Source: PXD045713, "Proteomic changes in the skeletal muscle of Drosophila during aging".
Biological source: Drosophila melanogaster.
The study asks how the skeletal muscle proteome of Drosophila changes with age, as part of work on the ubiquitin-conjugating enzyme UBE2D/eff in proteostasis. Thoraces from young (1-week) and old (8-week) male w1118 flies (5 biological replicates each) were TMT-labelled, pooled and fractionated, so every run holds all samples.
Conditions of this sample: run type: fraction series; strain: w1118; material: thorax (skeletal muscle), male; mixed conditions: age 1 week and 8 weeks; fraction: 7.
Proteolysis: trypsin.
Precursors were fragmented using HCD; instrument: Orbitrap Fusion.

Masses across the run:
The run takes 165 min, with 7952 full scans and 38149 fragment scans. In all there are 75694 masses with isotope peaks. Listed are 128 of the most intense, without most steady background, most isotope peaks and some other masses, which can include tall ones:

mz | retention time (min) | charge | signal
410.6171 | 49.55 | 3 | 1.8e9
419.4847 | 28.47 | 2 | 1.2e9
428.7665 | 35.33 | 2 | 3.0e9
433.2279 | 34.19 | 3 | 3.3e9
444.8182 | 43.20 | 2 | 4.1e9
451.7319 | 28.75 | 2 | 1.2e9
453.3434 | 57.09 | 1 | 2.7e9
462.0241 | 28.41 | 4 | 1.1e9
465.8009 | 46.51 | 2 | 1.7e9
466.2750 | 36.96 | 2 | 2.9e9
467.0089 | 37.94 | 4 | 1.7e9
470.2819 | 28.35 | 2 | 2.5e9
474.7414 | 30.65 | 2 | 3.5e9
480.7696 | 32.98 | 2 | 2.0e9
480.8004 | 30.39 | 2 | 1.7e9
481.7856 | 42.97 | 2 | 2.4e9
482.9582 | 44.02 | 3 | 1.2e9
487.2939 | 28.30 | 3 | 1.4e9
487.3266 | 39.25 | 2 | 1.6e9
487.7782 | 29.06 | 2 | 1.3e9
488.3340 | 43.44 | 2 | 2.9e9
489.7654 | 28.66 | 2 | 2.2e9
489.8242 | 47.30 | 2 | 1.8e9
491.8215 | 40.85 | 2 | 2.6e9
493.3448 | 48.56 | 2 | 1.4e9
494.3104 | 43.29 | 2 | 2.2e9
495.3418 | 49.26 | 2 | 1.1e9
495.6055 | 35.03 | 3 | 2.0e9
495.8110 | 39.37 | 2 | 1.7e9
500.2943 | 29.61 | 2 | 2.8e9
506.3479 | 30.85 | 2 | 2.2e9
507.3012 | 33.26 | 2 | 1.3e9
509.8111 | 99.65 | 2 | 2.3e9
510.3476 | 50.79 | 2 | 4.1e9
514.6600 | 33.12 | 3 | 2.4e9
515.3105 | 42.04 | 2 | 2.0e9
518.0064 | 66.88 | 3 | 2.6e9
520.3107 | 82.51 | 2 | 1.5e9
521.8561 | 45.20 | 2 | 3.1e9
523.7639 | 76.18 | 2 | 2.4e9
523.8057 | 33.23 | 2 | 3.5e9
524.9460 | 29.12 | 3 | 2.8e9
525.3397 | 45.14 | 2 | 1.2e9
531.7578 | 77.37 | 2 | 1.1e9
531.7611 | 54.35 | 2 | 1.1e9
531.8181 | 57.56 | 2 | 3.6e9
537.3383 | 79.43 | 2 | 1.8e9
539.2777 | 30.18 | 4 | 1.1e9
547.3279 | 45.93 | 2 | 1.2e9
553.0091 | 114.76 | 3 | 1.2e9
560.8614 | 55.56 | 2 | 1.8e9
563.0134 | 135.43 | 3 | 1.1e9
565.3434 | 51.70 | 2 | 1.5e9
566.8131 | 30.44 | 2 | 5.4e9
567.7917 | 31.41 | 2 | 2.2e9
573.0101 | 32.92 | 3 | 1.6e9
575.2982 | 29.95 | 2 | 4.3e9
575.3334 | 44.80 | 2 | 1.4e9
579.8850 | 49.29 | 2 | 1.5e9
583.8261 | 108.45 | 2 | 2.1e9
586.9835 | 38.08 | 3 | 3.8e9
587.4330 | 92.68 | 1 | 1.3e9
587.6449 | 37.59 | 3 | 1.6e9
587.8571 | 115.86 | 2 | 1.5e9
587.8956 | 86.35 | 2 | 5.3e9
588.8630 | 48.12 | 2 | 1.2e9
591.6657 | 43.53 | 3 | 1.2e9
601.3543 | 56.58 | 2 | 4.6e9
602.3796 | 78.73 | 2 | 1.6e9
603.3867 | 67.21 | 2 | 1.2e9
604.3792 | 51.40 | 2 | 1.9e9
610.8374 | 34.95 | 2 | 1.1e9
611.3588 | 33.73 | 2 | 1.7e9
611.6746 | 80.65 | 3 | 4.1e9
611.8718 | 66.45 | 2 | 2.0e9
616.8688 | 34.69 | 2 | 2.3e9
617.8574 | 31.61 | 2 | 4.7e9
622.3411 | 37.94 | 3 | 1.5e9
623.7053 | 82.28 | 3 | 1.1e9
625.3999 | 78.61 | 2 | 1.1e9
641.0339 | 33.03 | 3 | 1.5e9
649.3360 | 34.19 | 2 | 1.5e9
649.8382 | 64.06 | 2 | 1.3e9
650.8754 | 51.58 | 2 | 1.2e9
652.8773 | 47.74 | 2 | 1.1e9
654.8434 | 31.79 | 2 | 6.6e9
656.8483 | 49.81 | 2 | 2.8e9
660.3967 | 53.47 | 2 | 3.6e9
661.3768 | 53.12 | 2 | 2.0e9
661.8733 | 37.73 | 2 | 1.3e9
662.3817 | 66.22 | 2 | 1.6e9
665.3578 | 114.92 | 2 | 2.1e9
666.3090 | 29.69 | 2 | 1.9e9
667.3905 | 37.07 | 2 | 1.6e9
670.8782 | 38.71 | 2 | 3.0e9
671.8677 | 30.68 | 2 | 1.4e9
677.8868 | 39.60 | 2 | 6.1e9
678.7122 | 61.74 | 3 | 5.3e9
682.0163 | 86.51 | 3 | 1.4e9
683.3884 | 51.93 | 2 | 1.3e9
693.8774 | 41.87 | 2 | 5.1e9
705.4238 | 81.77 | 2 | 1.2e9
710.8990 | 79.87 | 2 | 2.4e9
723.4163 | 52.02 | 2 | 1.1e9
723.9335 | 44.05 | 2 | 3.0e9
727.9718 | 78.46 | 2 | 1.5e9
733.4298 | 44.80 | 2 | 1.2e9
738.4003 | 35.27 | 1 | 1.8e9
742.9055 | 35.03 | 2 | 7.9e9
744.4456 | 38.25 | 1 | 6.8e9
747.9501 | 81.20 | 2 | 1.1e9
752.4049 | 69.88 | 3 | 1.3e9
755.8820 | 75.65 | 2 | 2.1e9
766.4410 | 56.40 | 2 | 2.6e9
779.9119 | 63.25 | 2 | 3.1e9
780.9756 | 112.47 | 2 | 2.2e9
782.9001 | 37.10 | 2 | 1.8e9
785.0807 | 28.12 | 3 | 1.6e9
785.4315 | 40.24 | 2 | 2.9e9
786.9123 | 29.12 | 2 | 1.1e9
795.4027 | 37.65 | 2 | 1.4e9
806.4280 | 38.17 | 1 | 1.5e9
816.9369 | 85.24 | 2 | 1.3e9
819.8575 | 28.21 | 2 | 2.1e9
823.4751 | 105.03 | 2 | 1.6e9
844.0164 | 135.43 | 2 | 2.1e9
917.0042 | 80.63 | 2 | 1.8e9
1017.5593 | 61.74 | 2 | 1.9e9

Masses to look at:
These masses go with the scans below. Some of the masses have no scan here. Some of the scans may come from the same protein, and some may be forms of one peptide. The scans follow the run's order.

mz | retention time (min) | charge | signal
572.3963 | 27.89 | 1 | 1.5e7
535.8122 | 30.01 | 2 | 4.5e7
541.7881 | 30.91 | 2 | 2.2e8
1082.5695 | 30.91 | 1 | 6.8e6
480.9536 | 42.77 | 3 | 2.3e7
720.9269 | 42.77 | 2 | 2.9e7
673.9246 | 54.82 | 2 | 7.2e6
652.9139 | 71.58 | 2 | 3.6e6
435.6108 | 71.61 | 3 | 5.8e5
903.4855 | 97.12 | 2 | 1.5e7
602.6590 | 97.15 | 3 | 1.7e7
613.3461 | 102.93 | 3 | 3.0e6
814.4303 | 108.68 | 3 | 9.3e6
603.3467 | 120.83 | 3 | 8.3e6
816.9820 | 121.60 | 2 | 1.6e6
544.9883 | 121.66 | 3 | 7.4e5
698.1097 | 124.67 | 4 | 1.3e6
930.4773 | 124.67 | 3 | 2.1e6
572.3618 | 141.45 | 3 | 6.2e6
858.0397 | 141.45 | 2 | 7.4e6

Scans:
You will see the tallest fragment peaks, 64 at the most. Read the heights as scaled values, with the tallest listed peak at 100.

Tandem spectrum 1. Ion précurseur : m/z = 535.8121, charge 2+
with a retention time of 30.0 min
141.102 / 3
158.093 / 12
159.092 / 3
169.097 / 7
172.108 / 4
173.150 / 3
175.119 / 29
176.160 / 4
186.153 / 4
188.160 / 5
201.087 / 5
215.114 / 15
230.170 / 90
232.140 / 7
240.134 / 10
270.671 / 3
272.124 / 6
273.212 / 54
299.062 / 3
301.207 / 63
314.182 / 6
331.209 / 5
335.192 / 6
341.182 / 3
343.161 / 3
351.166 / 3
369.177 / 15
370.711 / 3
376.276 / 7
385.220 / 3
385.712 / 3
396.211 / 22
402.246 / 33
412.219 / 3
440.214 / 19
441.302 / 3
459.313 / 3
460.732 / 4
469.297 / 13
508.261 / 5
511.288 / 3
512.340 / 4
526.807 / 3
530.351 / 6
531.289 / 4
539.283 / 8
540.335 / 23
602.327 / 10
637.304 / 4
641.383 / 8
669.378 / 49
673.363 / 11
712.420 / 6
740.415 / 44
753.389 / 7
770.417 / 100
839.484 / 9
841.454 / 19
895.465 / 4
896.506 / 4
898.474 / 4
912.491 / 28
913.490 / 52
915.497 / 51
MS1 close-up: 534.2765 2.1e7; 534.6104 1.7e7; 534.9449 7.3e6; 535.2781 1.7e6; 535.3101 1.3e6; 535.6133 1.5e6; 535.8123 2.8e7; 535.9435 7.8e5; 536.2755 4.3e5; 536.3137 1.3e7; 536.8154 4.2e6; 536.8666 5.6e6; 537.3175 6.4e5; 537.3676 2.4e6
Hits:
#1 [TMT6plex]-APAAEAVGR [0.99]
From: Peripheral plasma membrane protein CASK (CASK, Q24210)
Ion assignments:
internal PA-CO: 141.10
y1-NH3+: 158.09
internal PA: 169.10
y1+: 175.12
internal AE: 201.09
y2-NH3+: 215.11
intact tag: 230.17
y2+: 232.14
internal PAA: 240.13
internal AAE: 272.12
a1+: 273.21
b1+: 301.21
y3-NH3+: 314.18
y3+: 331.21
internal AAEA: 343.16
internal PAAE: 369.18
y4-NH3+: 385.22
y8++: 385.71
y4+: 402.25
internal PAAEA: 440.21
a3+: 441.30
b3+: 469.30
a4+: 512.34
precursor-H2O++: 526.81
y5+: 531.29
internal PAAEAV: 539.28
b4+: 540.34
y6+: 602.33
a5+: 641.38
b5+: 669.38
y7+: 673.36
a6+: 712.42
b6+: 740.42
y8-NH3+: 753.39
y8+: 770.42
b7+: 839.48
b8+: 896.51

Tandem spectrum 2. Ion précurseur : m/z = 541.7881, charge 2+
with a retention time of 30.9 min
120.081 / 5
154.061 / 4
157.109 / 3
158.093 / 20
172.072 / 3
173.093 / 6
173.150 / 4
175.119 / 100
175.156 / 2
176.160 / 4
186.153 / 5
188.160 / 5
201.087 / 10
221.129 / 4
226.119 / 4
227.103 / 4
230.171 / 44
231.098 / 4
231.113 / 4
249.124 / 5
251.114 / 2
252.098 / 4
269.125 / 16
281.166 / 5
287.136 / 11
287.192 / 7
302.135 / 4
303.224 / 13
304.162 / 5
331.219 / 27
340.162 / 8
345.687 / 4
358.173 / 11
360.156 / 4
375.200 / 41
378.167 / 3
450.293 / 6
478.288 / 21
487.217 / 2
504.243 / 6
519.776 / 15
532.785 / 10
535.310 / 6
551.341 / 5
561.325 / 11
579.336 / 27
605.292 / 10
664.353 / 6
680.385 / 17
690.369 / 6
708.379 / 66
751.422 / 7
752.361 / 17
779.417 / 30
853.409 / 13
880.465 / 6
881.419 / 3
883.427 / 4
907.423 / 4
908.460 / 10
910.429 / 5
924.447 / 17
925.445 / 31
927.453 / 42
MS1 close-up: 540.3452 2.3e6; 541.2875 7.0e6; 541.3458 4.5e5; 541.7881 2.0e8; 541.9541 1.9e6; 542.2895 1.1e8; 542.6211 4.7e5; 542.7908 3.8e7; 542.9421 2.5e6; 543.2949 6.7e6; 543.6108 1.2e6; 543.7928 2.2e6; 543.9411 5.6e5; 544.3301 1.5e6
Hits:
#1 [TMT6plex]-TFTEAER [0.99]
From: long-chain-fatty-acid--CoA ligase (Acsl, A0A0B4KFE4)
Ion assignments:
imm. F: 120.08
y1-H2O+: 157.11
y1-NH3+: 158.09
internal EA-CO: 173.09
y1+: 175.12
internal EA: 201.09
internal FT-CO: 221.13
intact tag: 230.17
internal TE: 231.10
internal FT-H2O: 231.11
internal FT: 249.12
y2-NH3+: 287.14
internal TEA: 302.14
a1+: 303.22
y2+: 304.16
b1+: 331.22
y3-NH3+: 358.17
internal FTE-H2O: 360.16
y3+: 375.20
internal FTE: 378.17
a2+: 450.29
b2+: 478.29
y4-NH3+: 487.22
y4+: 504.24
precursor-H2O++: 532.79
a3+: 551.34
b3-H2O+: 561.33
b3+: 579.34
y5+: 605.29
a4+: 680.39
b4-H2O+: 690.37
b4+: 708.38
a5+: 751.42
y6+: 752.36
b5+: 779.42
a6+: 880.47
b6+: 908.46

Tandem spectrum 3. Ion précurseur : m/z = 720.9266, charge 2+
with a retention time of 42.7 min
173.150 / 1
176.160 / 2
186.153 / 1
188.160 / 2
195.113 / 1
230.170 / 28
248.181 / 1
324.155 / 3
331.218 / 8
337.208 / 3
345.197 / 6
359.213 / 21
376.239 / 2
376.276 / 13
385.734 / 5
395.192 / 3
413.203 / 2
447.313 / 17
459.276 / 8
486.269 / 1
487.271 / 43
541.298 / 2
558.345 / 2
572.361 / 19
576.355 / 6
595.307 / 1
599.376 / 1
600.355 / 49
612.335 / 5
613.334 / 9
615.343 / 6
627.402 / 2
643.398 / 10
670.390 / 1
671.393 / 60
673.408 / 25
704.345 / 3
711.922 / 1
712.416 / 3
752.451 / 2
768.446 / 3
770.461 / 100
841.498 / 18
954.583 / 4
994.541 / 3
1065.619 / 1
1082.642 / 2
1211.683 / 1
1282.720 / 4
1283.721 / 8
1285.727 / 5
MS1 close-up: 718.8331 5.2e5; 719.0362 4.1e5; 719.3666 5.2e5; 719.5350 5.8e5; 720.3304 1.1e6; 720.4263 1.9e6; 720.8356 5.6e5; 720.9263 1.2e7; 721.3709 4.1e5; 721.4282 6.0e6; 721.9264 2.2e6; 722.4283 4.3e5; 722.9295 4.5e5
Hits:
#1 [TMT6plex]-EQLAPPEAK[TMT6plex] [0.99]
From: Canopy b (CNPYb, Q9VVW7)
Ion assignments:
internal PP: 195.11
intact tag: 230.17
internal PPE: 324.16
a1+: 331.22
y4++: 337.21
b1+: 359.21
y1+: 376.28
y5++: 385.73
internal APPE: 395.19
y2+: 447.31
a2+: 459.28
b2+: 487.27
y3-H2O+: 558.35
a3+: 572.36
y3+: 576.36
b3+: 600.36
a4+: 643.40
b4+: 671.39
y4+: 673.41
precursor-H2O++: 711.92
precursor-NH3++: 712.42
y5-H2O+: 752.45
b5+: 768.45
y5+: 770.46
y6+: 841.50
y7+: 954.58
b7+: 994.54
y8-NH3+: 1065.62
y8+: 1082.64

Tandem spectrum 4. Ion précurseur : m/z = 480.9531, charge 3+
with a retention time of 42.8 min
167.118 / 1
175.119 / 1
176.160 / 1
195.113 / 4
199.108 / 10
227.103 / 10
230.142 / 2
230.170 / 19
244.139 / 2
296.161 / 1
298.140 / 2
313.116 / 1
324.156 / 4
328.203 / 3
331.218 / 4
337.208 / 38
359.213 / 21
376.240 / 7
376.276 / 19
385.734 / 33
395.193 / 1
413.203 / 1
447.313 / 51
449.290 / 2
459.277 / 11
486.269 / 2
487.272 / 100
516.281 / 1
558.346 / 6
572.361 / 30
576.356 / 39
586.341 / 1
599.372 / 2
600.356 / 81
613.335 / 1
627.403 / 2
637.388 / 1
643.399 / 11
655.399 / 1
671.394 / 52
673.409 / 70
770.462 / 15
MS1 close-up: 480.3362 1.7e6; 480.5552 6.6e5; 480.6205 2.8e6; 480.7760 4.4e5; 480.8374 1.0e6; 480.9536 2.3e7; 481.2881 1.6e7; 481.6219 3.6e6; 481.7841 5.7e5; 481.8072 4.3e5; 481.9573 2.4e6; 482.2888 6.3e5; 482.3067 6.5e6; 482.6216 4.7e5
Same neutral mass as scan 3, in a different charge state and at about the same time. Recurring here: that scan's b4+, y1+, y2+, y3+, y4+, y4++, y5+ and y5++.
Hits:
#1 [TMT6plex]-EQLAPPEAK[TMT6plex] [0.99]
From: Canopy b (CNPYb, Q9VVW7)
Ion assignments:
internal PP-CO: 167.12
internal PP: 195.11
internal PE-CO: 199.11
internal PE: 227.10
intact tag: 230.17
internal PEA: 298.14
internal PPE: 324.16
y4-H2O++: 328.20
a1+: 331.22
y4++: 337.21
b1+: 359.21
y1+: 376.28
y5++: 385.73
internal APPE: 395.19
y2+: 447.31
a2+: 459.28
b2+: 487.27
y3-H2O+: 558.35
a3+: 572.36
y3+: 576.36
b3+: 600.36
a4+: 643.40
y4-H2O+: 655.40
b4+: 671.39
y4+: 673.41
y5+: 770.46

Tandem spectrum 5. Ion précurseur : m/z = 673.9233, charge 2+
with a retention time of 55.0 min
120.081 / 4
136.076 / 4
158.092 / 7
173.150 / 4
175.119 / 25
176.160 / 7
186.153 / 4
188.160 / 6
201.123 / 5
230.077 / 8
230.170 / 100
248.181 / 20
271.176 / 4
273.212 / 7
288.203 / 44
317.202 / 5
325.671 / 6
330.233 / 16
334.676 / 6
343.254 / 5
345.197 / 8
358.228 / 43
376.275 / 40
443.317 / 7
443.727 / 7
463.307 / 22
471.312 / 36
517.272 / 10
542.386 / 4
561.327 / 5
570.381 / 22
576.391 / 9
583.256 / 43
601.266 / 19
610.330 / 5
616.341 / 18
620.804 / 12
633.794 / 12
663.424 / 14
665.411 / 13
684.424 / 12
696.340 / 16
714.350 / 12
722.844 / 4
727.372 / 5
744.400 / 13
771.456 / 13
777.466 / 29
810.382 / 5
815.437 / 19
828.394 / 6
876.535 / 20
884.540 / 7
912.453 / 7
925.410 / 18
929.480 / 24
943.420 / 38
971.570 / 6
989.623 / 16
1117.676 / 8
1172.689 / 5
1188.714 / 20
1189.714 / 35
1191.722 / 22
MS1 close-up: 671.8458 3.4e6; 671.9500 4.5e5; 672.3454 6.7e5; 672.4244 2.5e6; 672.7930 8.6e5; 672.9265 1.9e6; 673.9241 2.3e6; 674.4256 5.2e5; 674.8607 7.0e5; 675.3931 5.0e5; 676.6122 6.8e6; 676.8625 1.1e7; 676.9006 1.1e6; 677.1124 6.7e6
Hits:
#1 [TMT6plex]-QLVNSLSK[TMT6plex] [0.99]
From: C11.1, isoform A (c11.1, Q9W350)
Ion assignments:
intact tag: 230.17
a1+: 330.23
b1+: 358.23
y1+: 376.28
a2+: 443.32
y2+: 463.31
b2+: 471.31
a3+: 542.39
b3+: 570.38
y3+: 576.39
y4+: 663.42
precursor-NH3++: 665.41
b4+: 684.42
b5+: 771.46
y5+: 777.47
y6+: 876.54
b6+: 884.54
b7+: 971.57
y7+: 989.62

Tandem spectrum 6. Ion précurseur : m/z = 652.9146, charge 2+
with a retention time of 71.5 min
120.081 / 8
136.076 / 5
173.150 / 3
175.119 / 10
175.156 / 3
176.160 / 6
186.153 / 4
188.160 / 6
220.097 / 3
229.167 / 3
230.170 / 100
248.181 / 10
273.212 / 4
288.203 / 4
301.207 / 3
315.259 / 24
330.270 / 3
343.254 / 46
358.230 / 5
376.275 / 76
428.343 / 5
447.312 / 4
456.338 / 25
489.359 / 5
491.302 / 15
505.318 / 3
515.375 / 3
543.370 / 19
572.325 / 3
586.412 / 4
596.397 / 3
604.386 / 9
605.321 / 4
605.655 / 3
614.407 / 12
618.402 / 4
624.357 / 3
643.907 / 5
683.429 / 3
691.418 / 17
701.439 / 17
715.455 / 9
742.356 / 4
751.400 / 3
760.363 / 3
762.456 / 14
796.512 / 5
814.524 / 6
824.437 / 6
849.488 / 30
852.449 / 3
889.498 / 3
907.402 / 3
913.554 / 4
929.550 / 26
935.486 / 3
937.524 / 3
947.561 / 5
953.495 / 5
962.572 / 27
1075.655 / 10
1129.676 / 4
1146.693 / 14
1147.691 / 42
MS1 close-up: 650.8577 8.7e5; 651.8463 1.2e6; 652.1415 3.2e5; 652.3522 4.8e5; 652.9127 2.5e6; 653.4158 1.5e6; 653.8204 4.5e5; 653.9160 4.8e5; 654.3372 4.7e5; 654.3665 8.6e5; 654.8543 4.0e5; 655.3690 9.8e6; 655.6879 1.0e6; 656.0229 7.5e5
Hits:
#1 [TMT6plex]-LLSASIDK[TMT6plex] [0.99]
From: Elongator complex protein 2 (Elp2, Q7K4B3)
Ion assignments:
intact tag: 230.17
a1+: 315.26
b1+: 343.25
y1+: 376.28
a2+: 428.34
b2+: 456.34
y2+: 491.30
a3+: 515.38
b3+: 543.37
a4+: 586.41
b4-H2O+: 596.40
y3+: 604.39
b4+: 614.41
precursor-H2O++: 643.91
b5-H2O+: 683.43
y4+: 691.42
b5+: 701.44
y5+: 762.46
b6-H2O+: 796.51
b6+: 814.52
y6+: 849.49
b7+: 929.55
y7+: 962.57

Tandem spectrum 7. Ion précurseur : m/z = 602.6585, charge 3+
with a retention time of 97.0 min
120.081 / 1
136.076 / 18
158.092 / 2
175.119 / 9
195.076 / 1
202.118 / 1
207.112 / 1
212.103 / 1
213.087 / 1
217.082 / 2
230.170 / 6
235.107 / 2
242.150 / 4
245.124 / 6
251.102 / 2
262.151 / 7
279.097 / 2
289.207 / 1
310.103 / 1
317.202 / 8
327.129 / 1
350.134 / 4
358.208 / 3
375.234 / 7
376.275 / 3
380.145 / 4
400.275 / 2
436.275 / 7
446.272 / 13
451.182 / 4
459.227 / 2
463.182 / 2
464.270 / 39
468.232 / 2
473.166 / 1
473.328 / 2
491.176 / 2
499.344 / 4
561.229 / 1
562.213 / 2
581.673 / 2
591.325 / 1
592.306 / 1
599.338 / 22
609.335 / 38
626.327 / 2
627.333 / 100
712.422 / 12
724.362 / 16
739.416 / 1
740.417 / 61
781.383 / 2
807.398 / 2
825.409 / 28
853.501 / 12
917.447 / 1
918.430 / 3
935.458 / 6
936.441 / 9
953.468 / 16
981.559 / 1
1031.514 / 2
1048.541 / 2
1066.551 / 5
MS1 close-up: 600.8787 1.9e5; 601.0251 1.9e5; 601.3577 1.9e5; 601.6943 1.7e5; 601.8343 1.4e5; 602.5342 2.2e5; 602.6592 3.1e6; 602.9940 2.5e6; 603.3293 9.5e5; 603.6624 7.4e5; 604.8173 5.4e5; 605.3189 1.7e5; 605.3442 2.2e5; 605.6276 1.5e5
Hits:
#1 [TMT6plex]-SFYILQTDYAISR [0.99]
From: MIP14196p (nrm-RA, D2NUE2)
Ion assignments:
imm. F: 120.08
imm. Y: 136.08
y1-NH3+: 158.09
y1+: 175.12
internal YA-CO: 207.11
internal TD: 217.08
intact tag: 230.17
internal YA: 235.11
internal LQ: 242.15
y2-NH3+: 245.12
internal DY-CO: 251.10
y2+: 262.15
internal DY: 279.10
a1+: 289.21
b1+: 317.20
internal DYA: 350.13
y3-NH3+: 358.21
y3+: 375.23
internal TDY: 380.15
a2+: 436.28
y4+: 446.27
internal TDYA: 451.18
b2+: 464.27
y8-H2O++: 468.23
y5-H2O+: 591.33
y5-NH3+: 592.31
a3+: 599.34
y5+: 609.34
b3+: 627.33
a4+: 712.42
y6+: 724.36
b4+: 740.42
y7-H2O+: 807.40
y7+: 825.41
b5+: 853.50
y8-H2O+: 935.46
y8-NH3+: 936.44
y8+: 953.47
b6+: 981.56
y9-H2O+: 1048.54
y9+: 1066.55

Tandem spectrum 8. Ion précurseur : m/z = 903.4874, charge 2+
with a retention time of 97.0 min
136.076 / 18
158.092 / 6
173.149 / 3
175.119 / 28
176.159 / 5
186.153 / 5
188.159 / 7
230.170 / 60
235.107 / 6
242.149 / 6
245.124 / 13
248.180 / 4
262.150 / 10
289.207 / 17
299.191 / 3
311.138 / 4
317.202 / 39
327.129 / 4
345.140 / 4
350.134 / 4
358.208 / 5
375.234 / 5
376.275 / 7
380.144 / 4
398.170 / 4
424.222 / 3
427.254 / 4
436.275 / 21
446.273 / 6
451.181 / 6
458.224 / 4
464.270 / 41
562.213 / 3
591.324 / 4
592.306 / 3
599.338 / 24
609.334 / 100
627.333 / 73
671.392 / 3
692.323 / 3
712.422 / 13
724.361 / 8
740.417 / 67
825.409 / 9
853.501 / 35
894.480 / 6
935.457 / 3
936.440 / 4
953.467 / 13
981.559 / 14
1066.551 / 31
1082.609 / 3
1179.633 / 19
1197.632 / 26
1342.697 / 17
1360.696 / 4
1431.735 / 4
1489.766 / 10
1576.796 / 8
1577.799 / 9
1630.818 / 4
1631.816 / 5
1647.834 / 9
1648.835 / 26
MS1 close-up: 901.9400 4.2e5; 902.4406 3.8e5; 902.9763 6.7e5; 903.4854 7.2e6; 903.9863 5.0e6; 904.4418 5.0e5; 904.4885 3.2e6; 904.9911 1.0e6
Same neutral mass as scan 7, at another charge and at about the same time. Recurring here: that scan's y2+, y3+, y4+, y5+, y6+, y7+, y8+ and y9+.
Hits:
#1 [TMT6plex]-SFYILQTDYAISR [0.99]
From: MIP14196p (nrm-RA, D2NUE2)
Ion assignments:
imm. Y: 136.08
y1-NH3+: 158.09
y1+: 175.12
intact tag: 230.17
internal YA: 235.11
internal LQ: 242.15
y2-NH3+: 245.12
y2+: 262.15
a1+: 289.21
internal FY: 311.14
b1+: 317.20
internal QTD-H2O: 327.13
internal QTD: 345.14
internal DYA: 350.13
y3-NH3+: 358.21
y3+: 375.23
internal TDY: 380.14
internal FYI: 424.22
a2+: 436.28
y4+: 446.27
internal TDYA: 451.18
internal LQTD: 458.22
b2+: 464.27
y5-H2O+: 591.32
y5-NH3+: 592.31
a3+: 599.34
y5+: 609.33
b3+: 627.33
a4+: 712.42
y6+: 724.36
b4+: 740.42
y7+: 825.41
b5+: 853.50
precursor-H2O++: 894.48
y8-H2O+: 935.46
y8-NH3+: 936.44
y8+: 953.47
b6+: 981.56
y9+: 1066.55
b7+: 1082.61
y10+: 1179.63
b8+: 1197.63
y11+: 1342.70
b9+: 1360.70
b10+: 1431.74
y12+: 1489.77

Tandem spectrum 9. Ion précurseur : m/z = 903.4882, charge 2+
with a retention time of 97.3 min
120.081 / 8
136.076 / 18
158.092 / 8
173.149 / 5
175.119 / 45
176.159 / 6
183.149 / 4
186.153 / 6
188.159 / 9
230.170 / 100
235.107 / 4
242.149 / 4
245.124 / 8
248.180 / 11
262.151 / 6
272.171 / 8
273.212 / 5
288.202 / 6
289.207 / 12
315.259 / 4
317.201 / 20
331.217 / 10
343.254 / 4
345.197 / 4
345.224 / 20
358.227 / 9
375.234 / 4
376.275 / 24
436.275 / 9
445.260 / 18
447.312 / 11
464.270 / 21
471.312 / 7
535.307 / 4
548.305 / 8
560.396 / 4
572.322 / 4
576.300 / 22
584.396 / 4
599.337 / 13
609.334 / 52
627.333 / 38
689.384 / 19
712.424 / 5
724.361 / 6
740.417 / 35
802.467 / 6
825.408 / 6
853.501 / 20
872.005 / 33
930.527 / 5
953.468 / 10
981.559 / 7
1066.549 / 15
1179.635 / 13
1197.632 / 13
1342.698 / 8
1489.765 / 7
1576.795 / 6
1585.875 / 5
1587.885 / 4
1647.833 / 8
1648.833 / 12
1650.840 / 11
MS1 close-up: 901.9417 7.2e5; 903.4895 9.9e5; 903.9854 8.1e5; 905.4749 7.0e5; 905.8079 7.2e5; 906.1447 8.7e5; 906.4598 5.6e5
Same precursor as scan 8 and at about the same time. The peaks in common include that scan's y5+, y6+, y7+, y8+, y9+, y10+, y11+ and y12+.
Hits:
#1 [TMT6plex]-SFYILQTDYAISR [0.99]
From: MIP14196p (nrm-RA, D2NUE2)
Ion assignments:
imm. F: 120.08
imm. Y: 136.08
y1-NH3+: 158.09
y1+: 175.12
intact tag: 230.17
internal YA: 235.11
internal LQ: 242.15
y2-NH3+: 245.12
y2+: 262.15
a1+: 289.21
b1+: 317.20
y3+: 375.23
a2+: 436.28
b2+: 464.27
a3+: 599.34
y5+: 609.33
b3+: 627.33
a4+: 712.42
y6+: 724.36
b4+: 740.42
y7+: 825.41
b5+: 853.50
y8+: 953.47
b6+: 981.56
y9+: 1066.55
y10+: 1179.64
b8+: 1197.63
y11+: 1342.70
y12+: 1489.77

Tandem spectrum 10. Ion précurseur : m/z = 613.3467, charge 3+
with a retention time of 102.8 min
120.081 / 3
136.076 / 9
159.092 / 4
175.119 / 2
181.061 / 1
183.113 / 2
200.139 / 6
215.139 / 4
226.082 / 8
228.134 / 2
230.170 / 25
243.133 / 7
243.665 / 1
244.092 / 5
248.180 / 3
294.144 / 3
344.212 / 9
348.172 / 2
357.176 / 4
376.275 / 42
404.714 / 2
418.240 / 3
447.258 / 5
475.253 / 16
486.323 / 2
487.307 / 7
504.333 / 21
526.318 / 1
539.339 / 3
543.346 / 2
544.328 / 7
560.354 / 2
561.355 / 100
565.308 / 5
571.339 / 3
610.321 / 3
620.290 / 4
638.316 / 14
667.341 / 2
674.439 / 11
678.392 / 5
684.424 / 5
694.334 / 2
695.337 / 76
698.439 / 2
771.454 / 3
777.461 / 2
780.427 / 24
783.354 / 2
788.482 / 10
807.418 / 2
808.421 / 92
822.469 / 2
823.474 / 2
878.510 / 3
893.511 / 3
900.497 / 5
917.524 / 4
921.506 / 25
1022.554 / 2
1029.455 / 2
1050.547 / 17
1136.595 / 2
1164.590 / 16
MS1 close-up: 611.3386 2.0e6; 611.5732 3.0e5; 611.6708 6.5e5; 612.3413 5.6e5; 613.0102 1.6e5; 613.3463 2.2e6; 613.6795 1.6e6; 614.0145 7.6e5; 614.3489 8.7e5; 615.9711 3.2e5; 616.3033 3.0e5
Hits:
#1 [TMT6plex]-NMYGLLENIGQK[TMT6plex] [0.99]
From: Probable cytochrome P450 6t1 (Cyp6t1, Q9VRI9)
Ion assignments:
imm. Y: 136.08
internal NI-CO: 200.14
internal LE-CO: 215.14
internal EN-H2O: 226.08
internal NI: 228.13
intact tag: 230.17
internal LE: 243.13
internal EN: 244.09
b1+: 344.21
internal LEN: 357.18
y1+: 376.28
a2+: 447.26
b2+: 475.25
y2-H2O+: 486.32
y2-NH3+: 487.31
y2+: 504.33
y3-H2O+: 543.35
y3-NH3+: 544.33
y3+: 561.36
a3+: 610.32
b3+: 638.32
a4+: 667.34
y4+: 674.44
b4+: 695.34
y5-NH3+: 771.45
a5+: 780.43
y5+: 788.48
b5+: 808.42
a6+: 893.51
y6-NH3+: 900.50
y6+: 917.52
b6+: 921.51
a7+: 1022.55
b7+: 1050.55
a8+: 1136.60
b8+: 1164.59

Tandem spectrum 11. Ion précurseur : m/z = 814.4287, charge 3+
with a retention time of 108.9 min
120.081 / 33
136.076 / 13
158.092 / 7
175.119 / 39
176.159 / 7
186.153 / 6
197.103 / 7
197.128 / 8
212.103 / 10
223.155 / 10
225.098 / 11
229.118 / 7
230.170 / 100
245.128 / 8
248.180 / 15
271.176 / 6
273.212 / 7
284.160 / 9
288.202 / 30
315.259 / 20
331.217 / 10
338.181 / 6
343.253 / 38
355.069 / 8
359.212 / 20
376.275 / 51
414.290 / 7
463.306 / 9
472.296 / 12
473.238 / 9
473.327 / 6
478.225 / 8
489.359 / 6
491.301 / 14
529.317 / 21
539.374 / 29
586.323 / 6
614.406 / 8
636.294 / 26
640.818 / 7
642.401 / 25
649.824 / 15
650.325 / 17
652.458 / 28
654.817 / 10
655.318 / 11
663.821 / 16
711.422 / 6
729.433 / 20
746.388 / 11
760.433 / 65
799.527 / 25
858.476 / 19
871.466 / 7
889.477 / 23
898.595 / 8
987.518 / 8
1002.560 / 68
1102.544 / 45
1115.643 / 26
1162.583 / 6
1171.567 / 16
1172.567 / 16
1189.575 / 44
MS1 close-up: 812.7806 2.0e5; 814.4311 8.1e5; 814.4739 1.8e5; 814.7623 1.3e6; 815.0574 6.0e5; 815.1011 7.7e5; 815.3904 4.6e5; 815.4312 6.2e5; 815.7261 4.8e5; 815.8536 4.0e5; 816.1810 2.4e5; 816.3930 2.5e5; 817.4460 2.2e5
Hits:
#1 [TMT6plex]-ELGLSEEDSHIIEPFVELR [0.99]
From: Neuropathy target esterase sws (sws, Q9U969)
Ion assignments:
imm. F: 120.08
y1-NH3+: 158.09
y1+: 175.12
internal SH-CO: 197.10
internal SH: 225.10
internal VE: 229.12
intact tag: 230.17
internal PF: 245.13
y2-NH3+: 271.18
y2+: 288.20
a1+: 331.22
internal SHI: 338.18
b1+: 359.21
b2+: 472.30
internal EPFV: 473.24
b3+: 529.32
internal PFVEL: 586.32
a4+: 614.41
b4+: 642.40
b10-H2O++: 654.82
b10-H2O++ isotope: 655.32
b10++: 663.82
b5-H2O+: 711.42
b5+: 729.43
y6+: 760.43
b6+: 858.48
y7-H2O+: 871.47
y7+: 889.48
b7+: 987.52
y8+: 1002.56
b8+: 1102.54
y9+: 1115.64
b9-H2O+: 1171.57
b9-H2O+ isotope: 1172.57
b9+: 1189.58

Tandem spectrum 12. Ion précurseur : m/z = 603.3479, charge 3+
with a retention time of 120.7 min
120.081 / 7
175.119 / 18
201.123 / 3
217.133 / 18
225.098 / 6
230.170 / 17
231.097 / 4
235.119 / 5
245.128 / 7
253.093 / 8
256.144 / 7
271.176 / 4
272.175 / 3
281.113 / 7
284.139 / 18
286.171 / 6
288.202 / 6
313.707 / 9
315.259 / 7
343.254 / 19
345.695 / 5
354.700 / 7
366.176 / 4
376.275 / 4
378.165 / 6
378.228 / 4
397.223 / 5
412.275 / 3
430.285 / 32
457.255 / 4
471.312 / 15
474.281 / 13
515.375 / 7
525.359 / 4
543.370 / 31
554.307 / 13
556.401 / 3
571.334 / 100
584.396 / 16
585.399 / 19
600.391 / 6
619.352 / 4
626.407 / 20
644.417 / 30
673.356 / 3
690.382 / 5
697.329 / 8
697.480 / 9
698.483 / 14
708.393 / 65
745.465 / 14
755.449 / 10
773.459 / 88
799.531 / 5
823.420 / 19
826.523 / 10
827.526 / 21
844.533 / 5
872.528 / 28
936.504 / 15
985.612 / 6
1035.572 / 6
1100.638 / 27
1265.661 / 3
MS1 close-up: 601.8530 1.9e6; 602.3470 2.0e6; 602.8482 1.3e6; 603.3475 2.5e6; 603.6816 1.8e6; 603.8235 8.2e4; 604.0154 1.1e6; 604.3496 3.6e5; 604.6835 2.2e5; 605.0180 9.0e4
Hits:
#1 [TMT6plex]-LSITEVLDHPWIR [0.99]
From: Peripheral plasma membrane protein CASK (CASK, Q24210)
Ion assignments:
y1+: 175.12
internal SI: 201.12
internal DH-CO: 225.10
intact tag: 230.17
internal TE: 231.10
internal HP: 235.12
internal DH: 253.09
internal PW-CO: 256.14
y2-NH3+: 271.18
internal PW: 284.14
y4++: 286.17
y2+: 288.20
a1+: 315.26
b1+: 343.25
y5++: 354.70
internal LDH: 366.18
internal PWI: 397.22
b2-H2O+: 412.28
b2+: 430.29
y3-NH3+: 457.26
y3+: 474.28
a3+: 515.38
b3-H2O+: 525.36
b3+: 543.37
y4-NH3+: 554.31
y4+: 571.33
b9++: 619.35
b4-H2O+: 626.41
b4+: 644.42
y5+: 708.39
a5+: 745.47
b5-H2O+: 755.45
b5+: 773.46
y6+: 823.42
a6+: 844.53
b6+: 872.53
y7+: 936.50
b7+: 985.61
y8+: 1035.57
b8+: 1100.64
y10+: 1265.66

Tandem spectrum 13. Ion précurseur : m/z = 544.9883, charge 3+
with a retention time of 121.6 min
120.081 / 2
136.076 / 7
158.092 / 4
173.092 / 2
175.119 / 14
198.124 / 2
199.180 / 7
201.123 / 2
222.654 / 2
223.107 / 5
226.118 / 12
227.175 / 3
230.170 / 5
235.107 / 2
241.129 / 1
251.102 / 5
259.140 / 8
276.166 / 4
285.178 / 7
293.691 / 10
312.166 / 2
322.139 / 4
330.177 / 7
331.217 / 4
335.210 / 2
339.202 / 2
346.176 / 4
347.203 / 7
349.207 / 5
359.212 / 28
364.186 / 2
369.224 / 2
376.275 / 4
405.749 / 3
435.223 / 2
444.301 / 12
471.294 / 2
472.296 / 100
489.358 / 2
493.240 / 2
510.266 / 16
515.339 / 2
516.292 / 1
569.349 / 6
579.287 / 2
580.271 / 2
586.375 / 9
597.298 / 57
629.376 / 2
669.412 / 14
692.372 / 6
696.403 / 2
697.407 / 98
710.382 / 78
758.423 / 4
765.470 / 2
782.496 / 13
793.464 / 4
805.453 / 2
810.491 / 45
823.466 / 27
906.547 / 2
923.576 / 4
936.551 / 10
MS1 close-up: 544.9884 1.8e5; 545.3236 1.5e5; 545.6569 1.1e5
Hits:
#1 [TMT6plex]-EIPQLILSYATR [0.99]
From: Zinc finger protein swm (swm, Q9VIV2)
Ion assignments:
imm. Y: 136.08
y1-NH3+: 158.09
internal AT: 173.09
y1+: 175.12
internal PQ-CO: 198.12
internal LI-CO: 199.18
internal LS: 201.12
internal SY-CO: 223.11
internal PQ: 226.12
internal LI: 227.18
intact tag: 230.17
internal YA: 235.11
internal SY: 251.10
y2-NH3+: 259.14
y2+: 276.17
internal SYA: 322.14
y3-NH3+: 330.18
a1+: 331.22
internal IPQ: 339.20
internal LSY-H2O: 346.18
y3+: 347.20
b1+: 359.21
internal LSY: 364.19
internal LSYA: 435.22
a2+: 444.30
b2+: 472.30
y4-NH3+: 493.24
y4+: 510.27
b3+: 569.35
y5-H2O+: 579.29
y5-NH3+: 580.27
y5+: 597.30
a4+: 669.41
y6-H2O+: 692.37
b4+: 697.41
y6+: 710.38
a5+: 782.50
b5-NH3+: 793.46
y7-H2O+: 805.45
b5+: 810.49
y7+: 823.47
b6-NH3+: 906.55
b6+: 923.58
y8+: 936.55

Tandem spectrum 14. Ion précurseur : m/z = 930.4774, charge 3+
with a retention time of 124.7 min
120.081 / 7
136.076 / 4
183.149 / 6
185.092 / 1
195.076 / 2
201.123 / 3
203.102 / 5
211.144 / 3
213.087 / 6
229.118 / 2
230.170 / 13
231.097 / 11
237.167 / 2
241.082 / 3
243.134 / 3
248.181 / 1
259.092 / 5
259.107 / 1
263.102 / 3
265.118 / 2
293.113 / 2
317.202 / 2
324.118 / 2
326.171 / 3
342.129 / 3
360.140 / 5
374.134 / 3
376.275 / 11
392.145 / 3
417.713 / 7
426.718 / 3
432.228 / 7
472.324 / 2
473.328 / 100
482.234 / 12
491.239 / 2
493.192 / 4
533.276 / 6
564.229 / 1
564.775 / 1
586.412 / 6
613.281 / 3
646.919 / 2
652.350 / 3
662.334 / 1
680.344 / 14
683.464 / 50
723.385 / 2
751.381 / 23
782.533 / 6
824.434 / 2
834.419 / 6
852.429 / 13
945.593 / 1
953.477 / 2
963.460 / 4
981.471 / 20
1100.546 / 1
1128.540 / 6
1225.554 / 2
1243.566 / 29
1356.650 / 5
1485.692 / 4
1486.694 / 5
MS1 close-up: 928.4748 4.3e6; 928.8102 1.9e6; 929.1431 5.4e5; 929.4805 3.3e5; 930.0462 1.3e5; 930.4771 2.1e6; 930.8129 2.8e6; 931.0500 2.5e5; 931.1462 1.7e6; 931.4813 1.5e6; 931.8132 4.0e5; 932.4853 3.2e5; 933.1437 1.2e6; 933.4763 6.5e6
Hits:
#1 [TMT6plex]-SDTFATEFDLETEEYVPLPK[TMT6plex] [0.99]
From: RuvB-like helicase 1 (pont, Q9VH07)
Ion assignments:
imm. F: 120.08
imm. Y: 136.08
internal PL-CO: 183.15
internal DL-CO: 201.12
internal TE-CO: 203.10
internal PL: 211.14
internal TE-H2O: 213.09
internal DL: 229.12
intact tag: 230.17
internal TE: 231.10
y2++: 237.17
internal EE-H2O: 241.08
internal LE: 243.13
internal EE: 259.09
internal FD: 263.10
internal EY-CO: 265.12
internal EY: 293.11
b1+: 317.20
internal ETE-H2O: 342.13
internal ETE: 360.14
internal EFD-H2O: 374.13
y1+: 376.28
internal EFD: 392.15
b2+: 432.23
y2+: 473.33
internal TEFD: 493.19
b3+: 533.28
y3+: 586.41
a4+: 652.35
b4-H2O+: 662.33
b4+: 680.34
y4+: 683.46
a5+: 723.39
b5+: 751.38
y5+: 782.53
a6+: 824.43
b6-H2O+: 834.42
b6+: 852.43
y6+: 945.59
a7+: 953.48
b7-H2O+: 963.46
b7+: 981.47
a8+: 1100.55
b8+: 1128.54
b9-H2O+: 1225.55
b9+: 1243.57
b10+: 1356.65
b11+: 1485.69
b11+ isotope: 1486.69

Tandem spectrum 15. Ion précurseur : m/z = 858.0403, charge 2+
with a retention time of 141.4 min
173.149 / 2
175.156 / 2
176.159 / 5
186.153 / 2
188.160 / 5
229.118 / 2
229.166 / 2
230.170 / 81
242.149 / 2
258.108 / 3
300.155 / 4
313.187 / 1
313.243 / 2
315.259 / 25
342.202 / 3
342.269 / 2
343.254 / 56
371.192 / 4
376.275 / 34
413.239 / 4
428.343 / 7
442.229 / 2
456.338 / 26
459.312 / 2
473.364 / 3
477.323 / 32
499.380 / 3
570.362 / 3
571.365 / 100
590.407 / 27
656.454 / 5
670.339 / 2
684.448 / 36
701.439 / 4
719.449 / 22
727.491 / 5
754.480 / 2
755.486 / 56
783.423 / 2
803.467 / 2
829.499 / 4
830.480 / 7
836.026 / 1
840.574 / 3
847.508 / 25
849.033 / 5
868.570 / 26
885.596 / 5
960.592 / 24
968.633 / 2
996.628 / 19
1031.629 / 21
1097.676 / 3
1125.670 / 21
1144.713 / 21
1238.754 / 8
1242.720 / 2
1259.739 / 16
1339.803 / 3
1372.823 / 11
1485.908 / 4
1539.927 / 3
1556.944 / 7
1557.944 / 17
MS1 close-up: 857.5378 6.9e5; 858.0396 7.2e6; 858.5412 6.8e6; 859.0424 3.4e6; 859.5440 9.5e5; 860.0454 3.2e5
Hits:
#1 [TMT6plex]-LIDLALQELTK[TMT6plex] [0.99]
From: C11.1, isoform A (c11.1, Q9W350)
Ion assignments:
internal ID: 229.12
intact tag: 230.17
internal LQ: 242.15
internal QE: 258.11
internal DLA: 300.16
internal ALQ: 313.19
a1+: 315.26
internal IDL: 342.20
b1+: 343.25
internal LQE: 371.19
y1+: 376.28
internal IDLA: 413.24
a2+: 428.34
internal ALQE: 442.23
b2+: 456.34
y2-H2O+: 459.31
y2+: 477.32
b3+: 571.37
y3+: 590.41
a4+: 656.45
b4+: 684.45
y4-H2O+: 701.44
y4+: 719.45
a5+: 727.49
b5+: 755.49
y5-H2O+: 829.50
y5-NH3+: 830.48
a6+: 840.57
y5+: 847.51
precursor-H2O++: 849.03
b6+: 868.57
y6+: 960.59
a7+: 968.63
b7+: 996.63
y7+: 1031.63
a8+: 1097.68
b8+: 1125.67
y8+: 1144.71
b9+: 1238.75
y9-NH3+: 1242.72
y9+: 1259.74
b10+: 1339.80
y10+: 1372.82

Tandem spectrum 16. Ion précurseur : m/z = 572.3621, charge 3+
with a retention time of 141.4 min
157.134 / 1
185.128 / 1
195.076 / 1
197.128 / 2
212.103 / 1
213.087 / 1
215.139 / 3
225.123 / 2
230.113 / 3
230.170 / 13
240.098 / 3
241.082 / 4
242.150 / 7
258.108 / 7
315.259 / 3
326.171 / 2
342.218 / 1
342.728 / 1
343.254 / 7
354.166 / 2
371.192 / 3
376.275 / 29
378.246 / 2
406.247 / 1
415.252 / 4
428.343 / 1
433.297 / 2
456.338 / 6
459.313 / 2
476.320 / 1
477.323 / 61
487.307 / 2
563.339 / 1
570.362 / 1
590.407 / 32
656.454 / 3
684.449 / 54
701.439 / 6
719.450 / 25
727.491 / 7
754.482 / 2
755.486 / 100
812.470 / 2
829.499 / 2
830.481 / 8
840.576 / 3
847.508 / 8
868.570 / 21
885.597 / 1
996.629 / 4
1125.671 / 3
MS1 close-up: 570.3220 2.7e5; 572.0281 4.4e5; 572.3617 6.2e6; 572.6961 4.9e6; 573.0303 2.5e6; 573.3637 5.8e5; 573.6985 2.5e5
The same neutral mass as scan 15, at another charge and at about the same time. Shared peaks include that scan's b6+, b7+, b8+, y1+, y2+, y3+, y4+ and y5+.
Hits:
#1 [TMT6plex]-LIDLALQELTK[TMT6plex] [0.99]
From: C11.1, isoform A (c11.1, Q9W350)
Ion assignments:
internal LA-CO: 157.13
internal LA: 185.13
internal LT-H2O: 197.13
internal LT: 215.14
internal QE-CO: 230.11
intact tag: 230.17
internal QE-H2O: 240.10
internal LQ: 242.15
internal QE: 258.11
a1+: 315.26
b1+: 343.25
internal LQE: 371.19
y1+: 376.28
y5-H2O++: 415.25
a2+: 428.34
b2+: 456.34
y2-H2O+: 459.31
y2+: 477.32
y3+: 590.41
a4+: 656.45
b4+: 684.45
y4-H2O+: 701.44
y4+: 719.45
a5+: 727.49
b5+: 755.49
y5-H2O+: 829.50
y5-NH3+: 830.48
a6+: 840.58
y5+: 847.51
b6+: 868.57
b7+: 996.63
b8+: 1125.67

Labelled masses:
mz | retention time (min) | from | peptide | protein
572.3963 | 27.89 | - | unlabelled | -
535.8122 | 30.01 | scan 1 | [TMT6plex]-APAAEAVGR | CASK
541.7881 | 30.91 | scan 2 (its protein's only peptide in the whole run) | [TMT6plex]-TFTEAER | Acsl (rests on one peptide)
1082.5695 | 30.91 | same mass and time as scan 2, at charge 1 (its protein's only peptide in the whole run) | [TMT6plex]-TFTEAER | Acsl (rests on one peptide)
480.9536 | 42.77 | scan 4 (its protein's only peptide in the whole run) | [TMT6plex]-EQLAPPEAK[TMT6plex] | CNPYb (rests on one peptide)
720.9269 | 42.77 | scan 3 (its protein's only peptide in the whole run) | [TMT6plex]-EQLAPPEAK[TMT6plex] | CNPYb (rests on one peptide)
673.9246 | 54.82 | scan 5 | [TMT6plex]-QLVNSLSK[TMT6plex] | c11.1
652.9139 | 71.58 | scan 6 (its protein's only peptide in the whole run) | [TMT6plex]-LLSASIDK[TMT6plex] | Elp2 (rests on one peptide)
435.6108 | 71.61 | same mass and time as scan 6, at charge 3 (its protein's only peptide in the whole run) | [TMT6plex]-LLSASIDK[TMT6plex] | Elp2 (rests on one peptide)
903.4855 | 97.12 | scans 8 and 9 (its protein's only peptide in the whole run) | [TMT6plex]-SFYILQTDYAISR | nrm-RA (rests on one peptide)
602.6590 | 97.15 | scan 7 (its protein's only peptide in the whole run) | [TMT6plex]-SFYILQTDYAISR | nrm-RA (rests on one peptide)
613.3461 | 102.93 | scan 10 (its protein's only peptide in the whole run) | [TMT6plex]-NMYGLLENIGQK[TMT6plex] | Cyp6t1 (rests on one peptide)
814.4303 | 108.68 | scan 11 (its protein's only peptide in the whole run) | [TMT6plex]-ELGLSEEDSHIIEPFVELR | sws (rests on one peptide)
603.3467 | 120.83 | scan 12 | [TMT6plex]-LSITEVLDHPWIR | CASK
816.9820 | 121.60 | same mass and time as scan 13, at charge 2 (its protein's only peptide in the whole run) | [TMT6plex]-EIPQLILSYATR | swm (rests on one peptide)
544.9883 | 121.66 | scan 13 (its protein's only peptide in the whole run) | [TMT6plex]-EIPQLILSYATR | swm (rests on one peptide)
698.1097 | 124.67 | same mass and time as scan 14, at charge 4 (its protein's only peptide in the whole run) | [TMT6plex]-SDTFATEFDLETEEYVPLPK[TMT6plex] | pont (rests on one peptide)
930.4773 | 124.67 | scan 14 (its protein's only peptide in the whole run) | [TMT6plex]-SDTFATEFDLETEEYVPLPK[TMT6plex] | pont (rests on one peptide)
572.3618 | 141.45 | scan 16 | [TMT6plex]-LIDLALQELTK[TMT6plex] | c11.1
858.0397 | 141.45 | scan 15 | [TMT6plex]-LIDLALQELTK[TMT6plex] | c11.1

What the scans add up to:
- Scans 1 and 12: 2 peptides of Peripheral plasma membrane protein CASK (CASK, Q24210). These scans cover residues 267-279 and 400-408 of its 898 residues.
- Scans 5, 15 and 16: 2 peptides of C11.1, isoform A (c11.1, Q9W350). These scans cover residues 132-142 and 1418-1425 of its 1742 residues.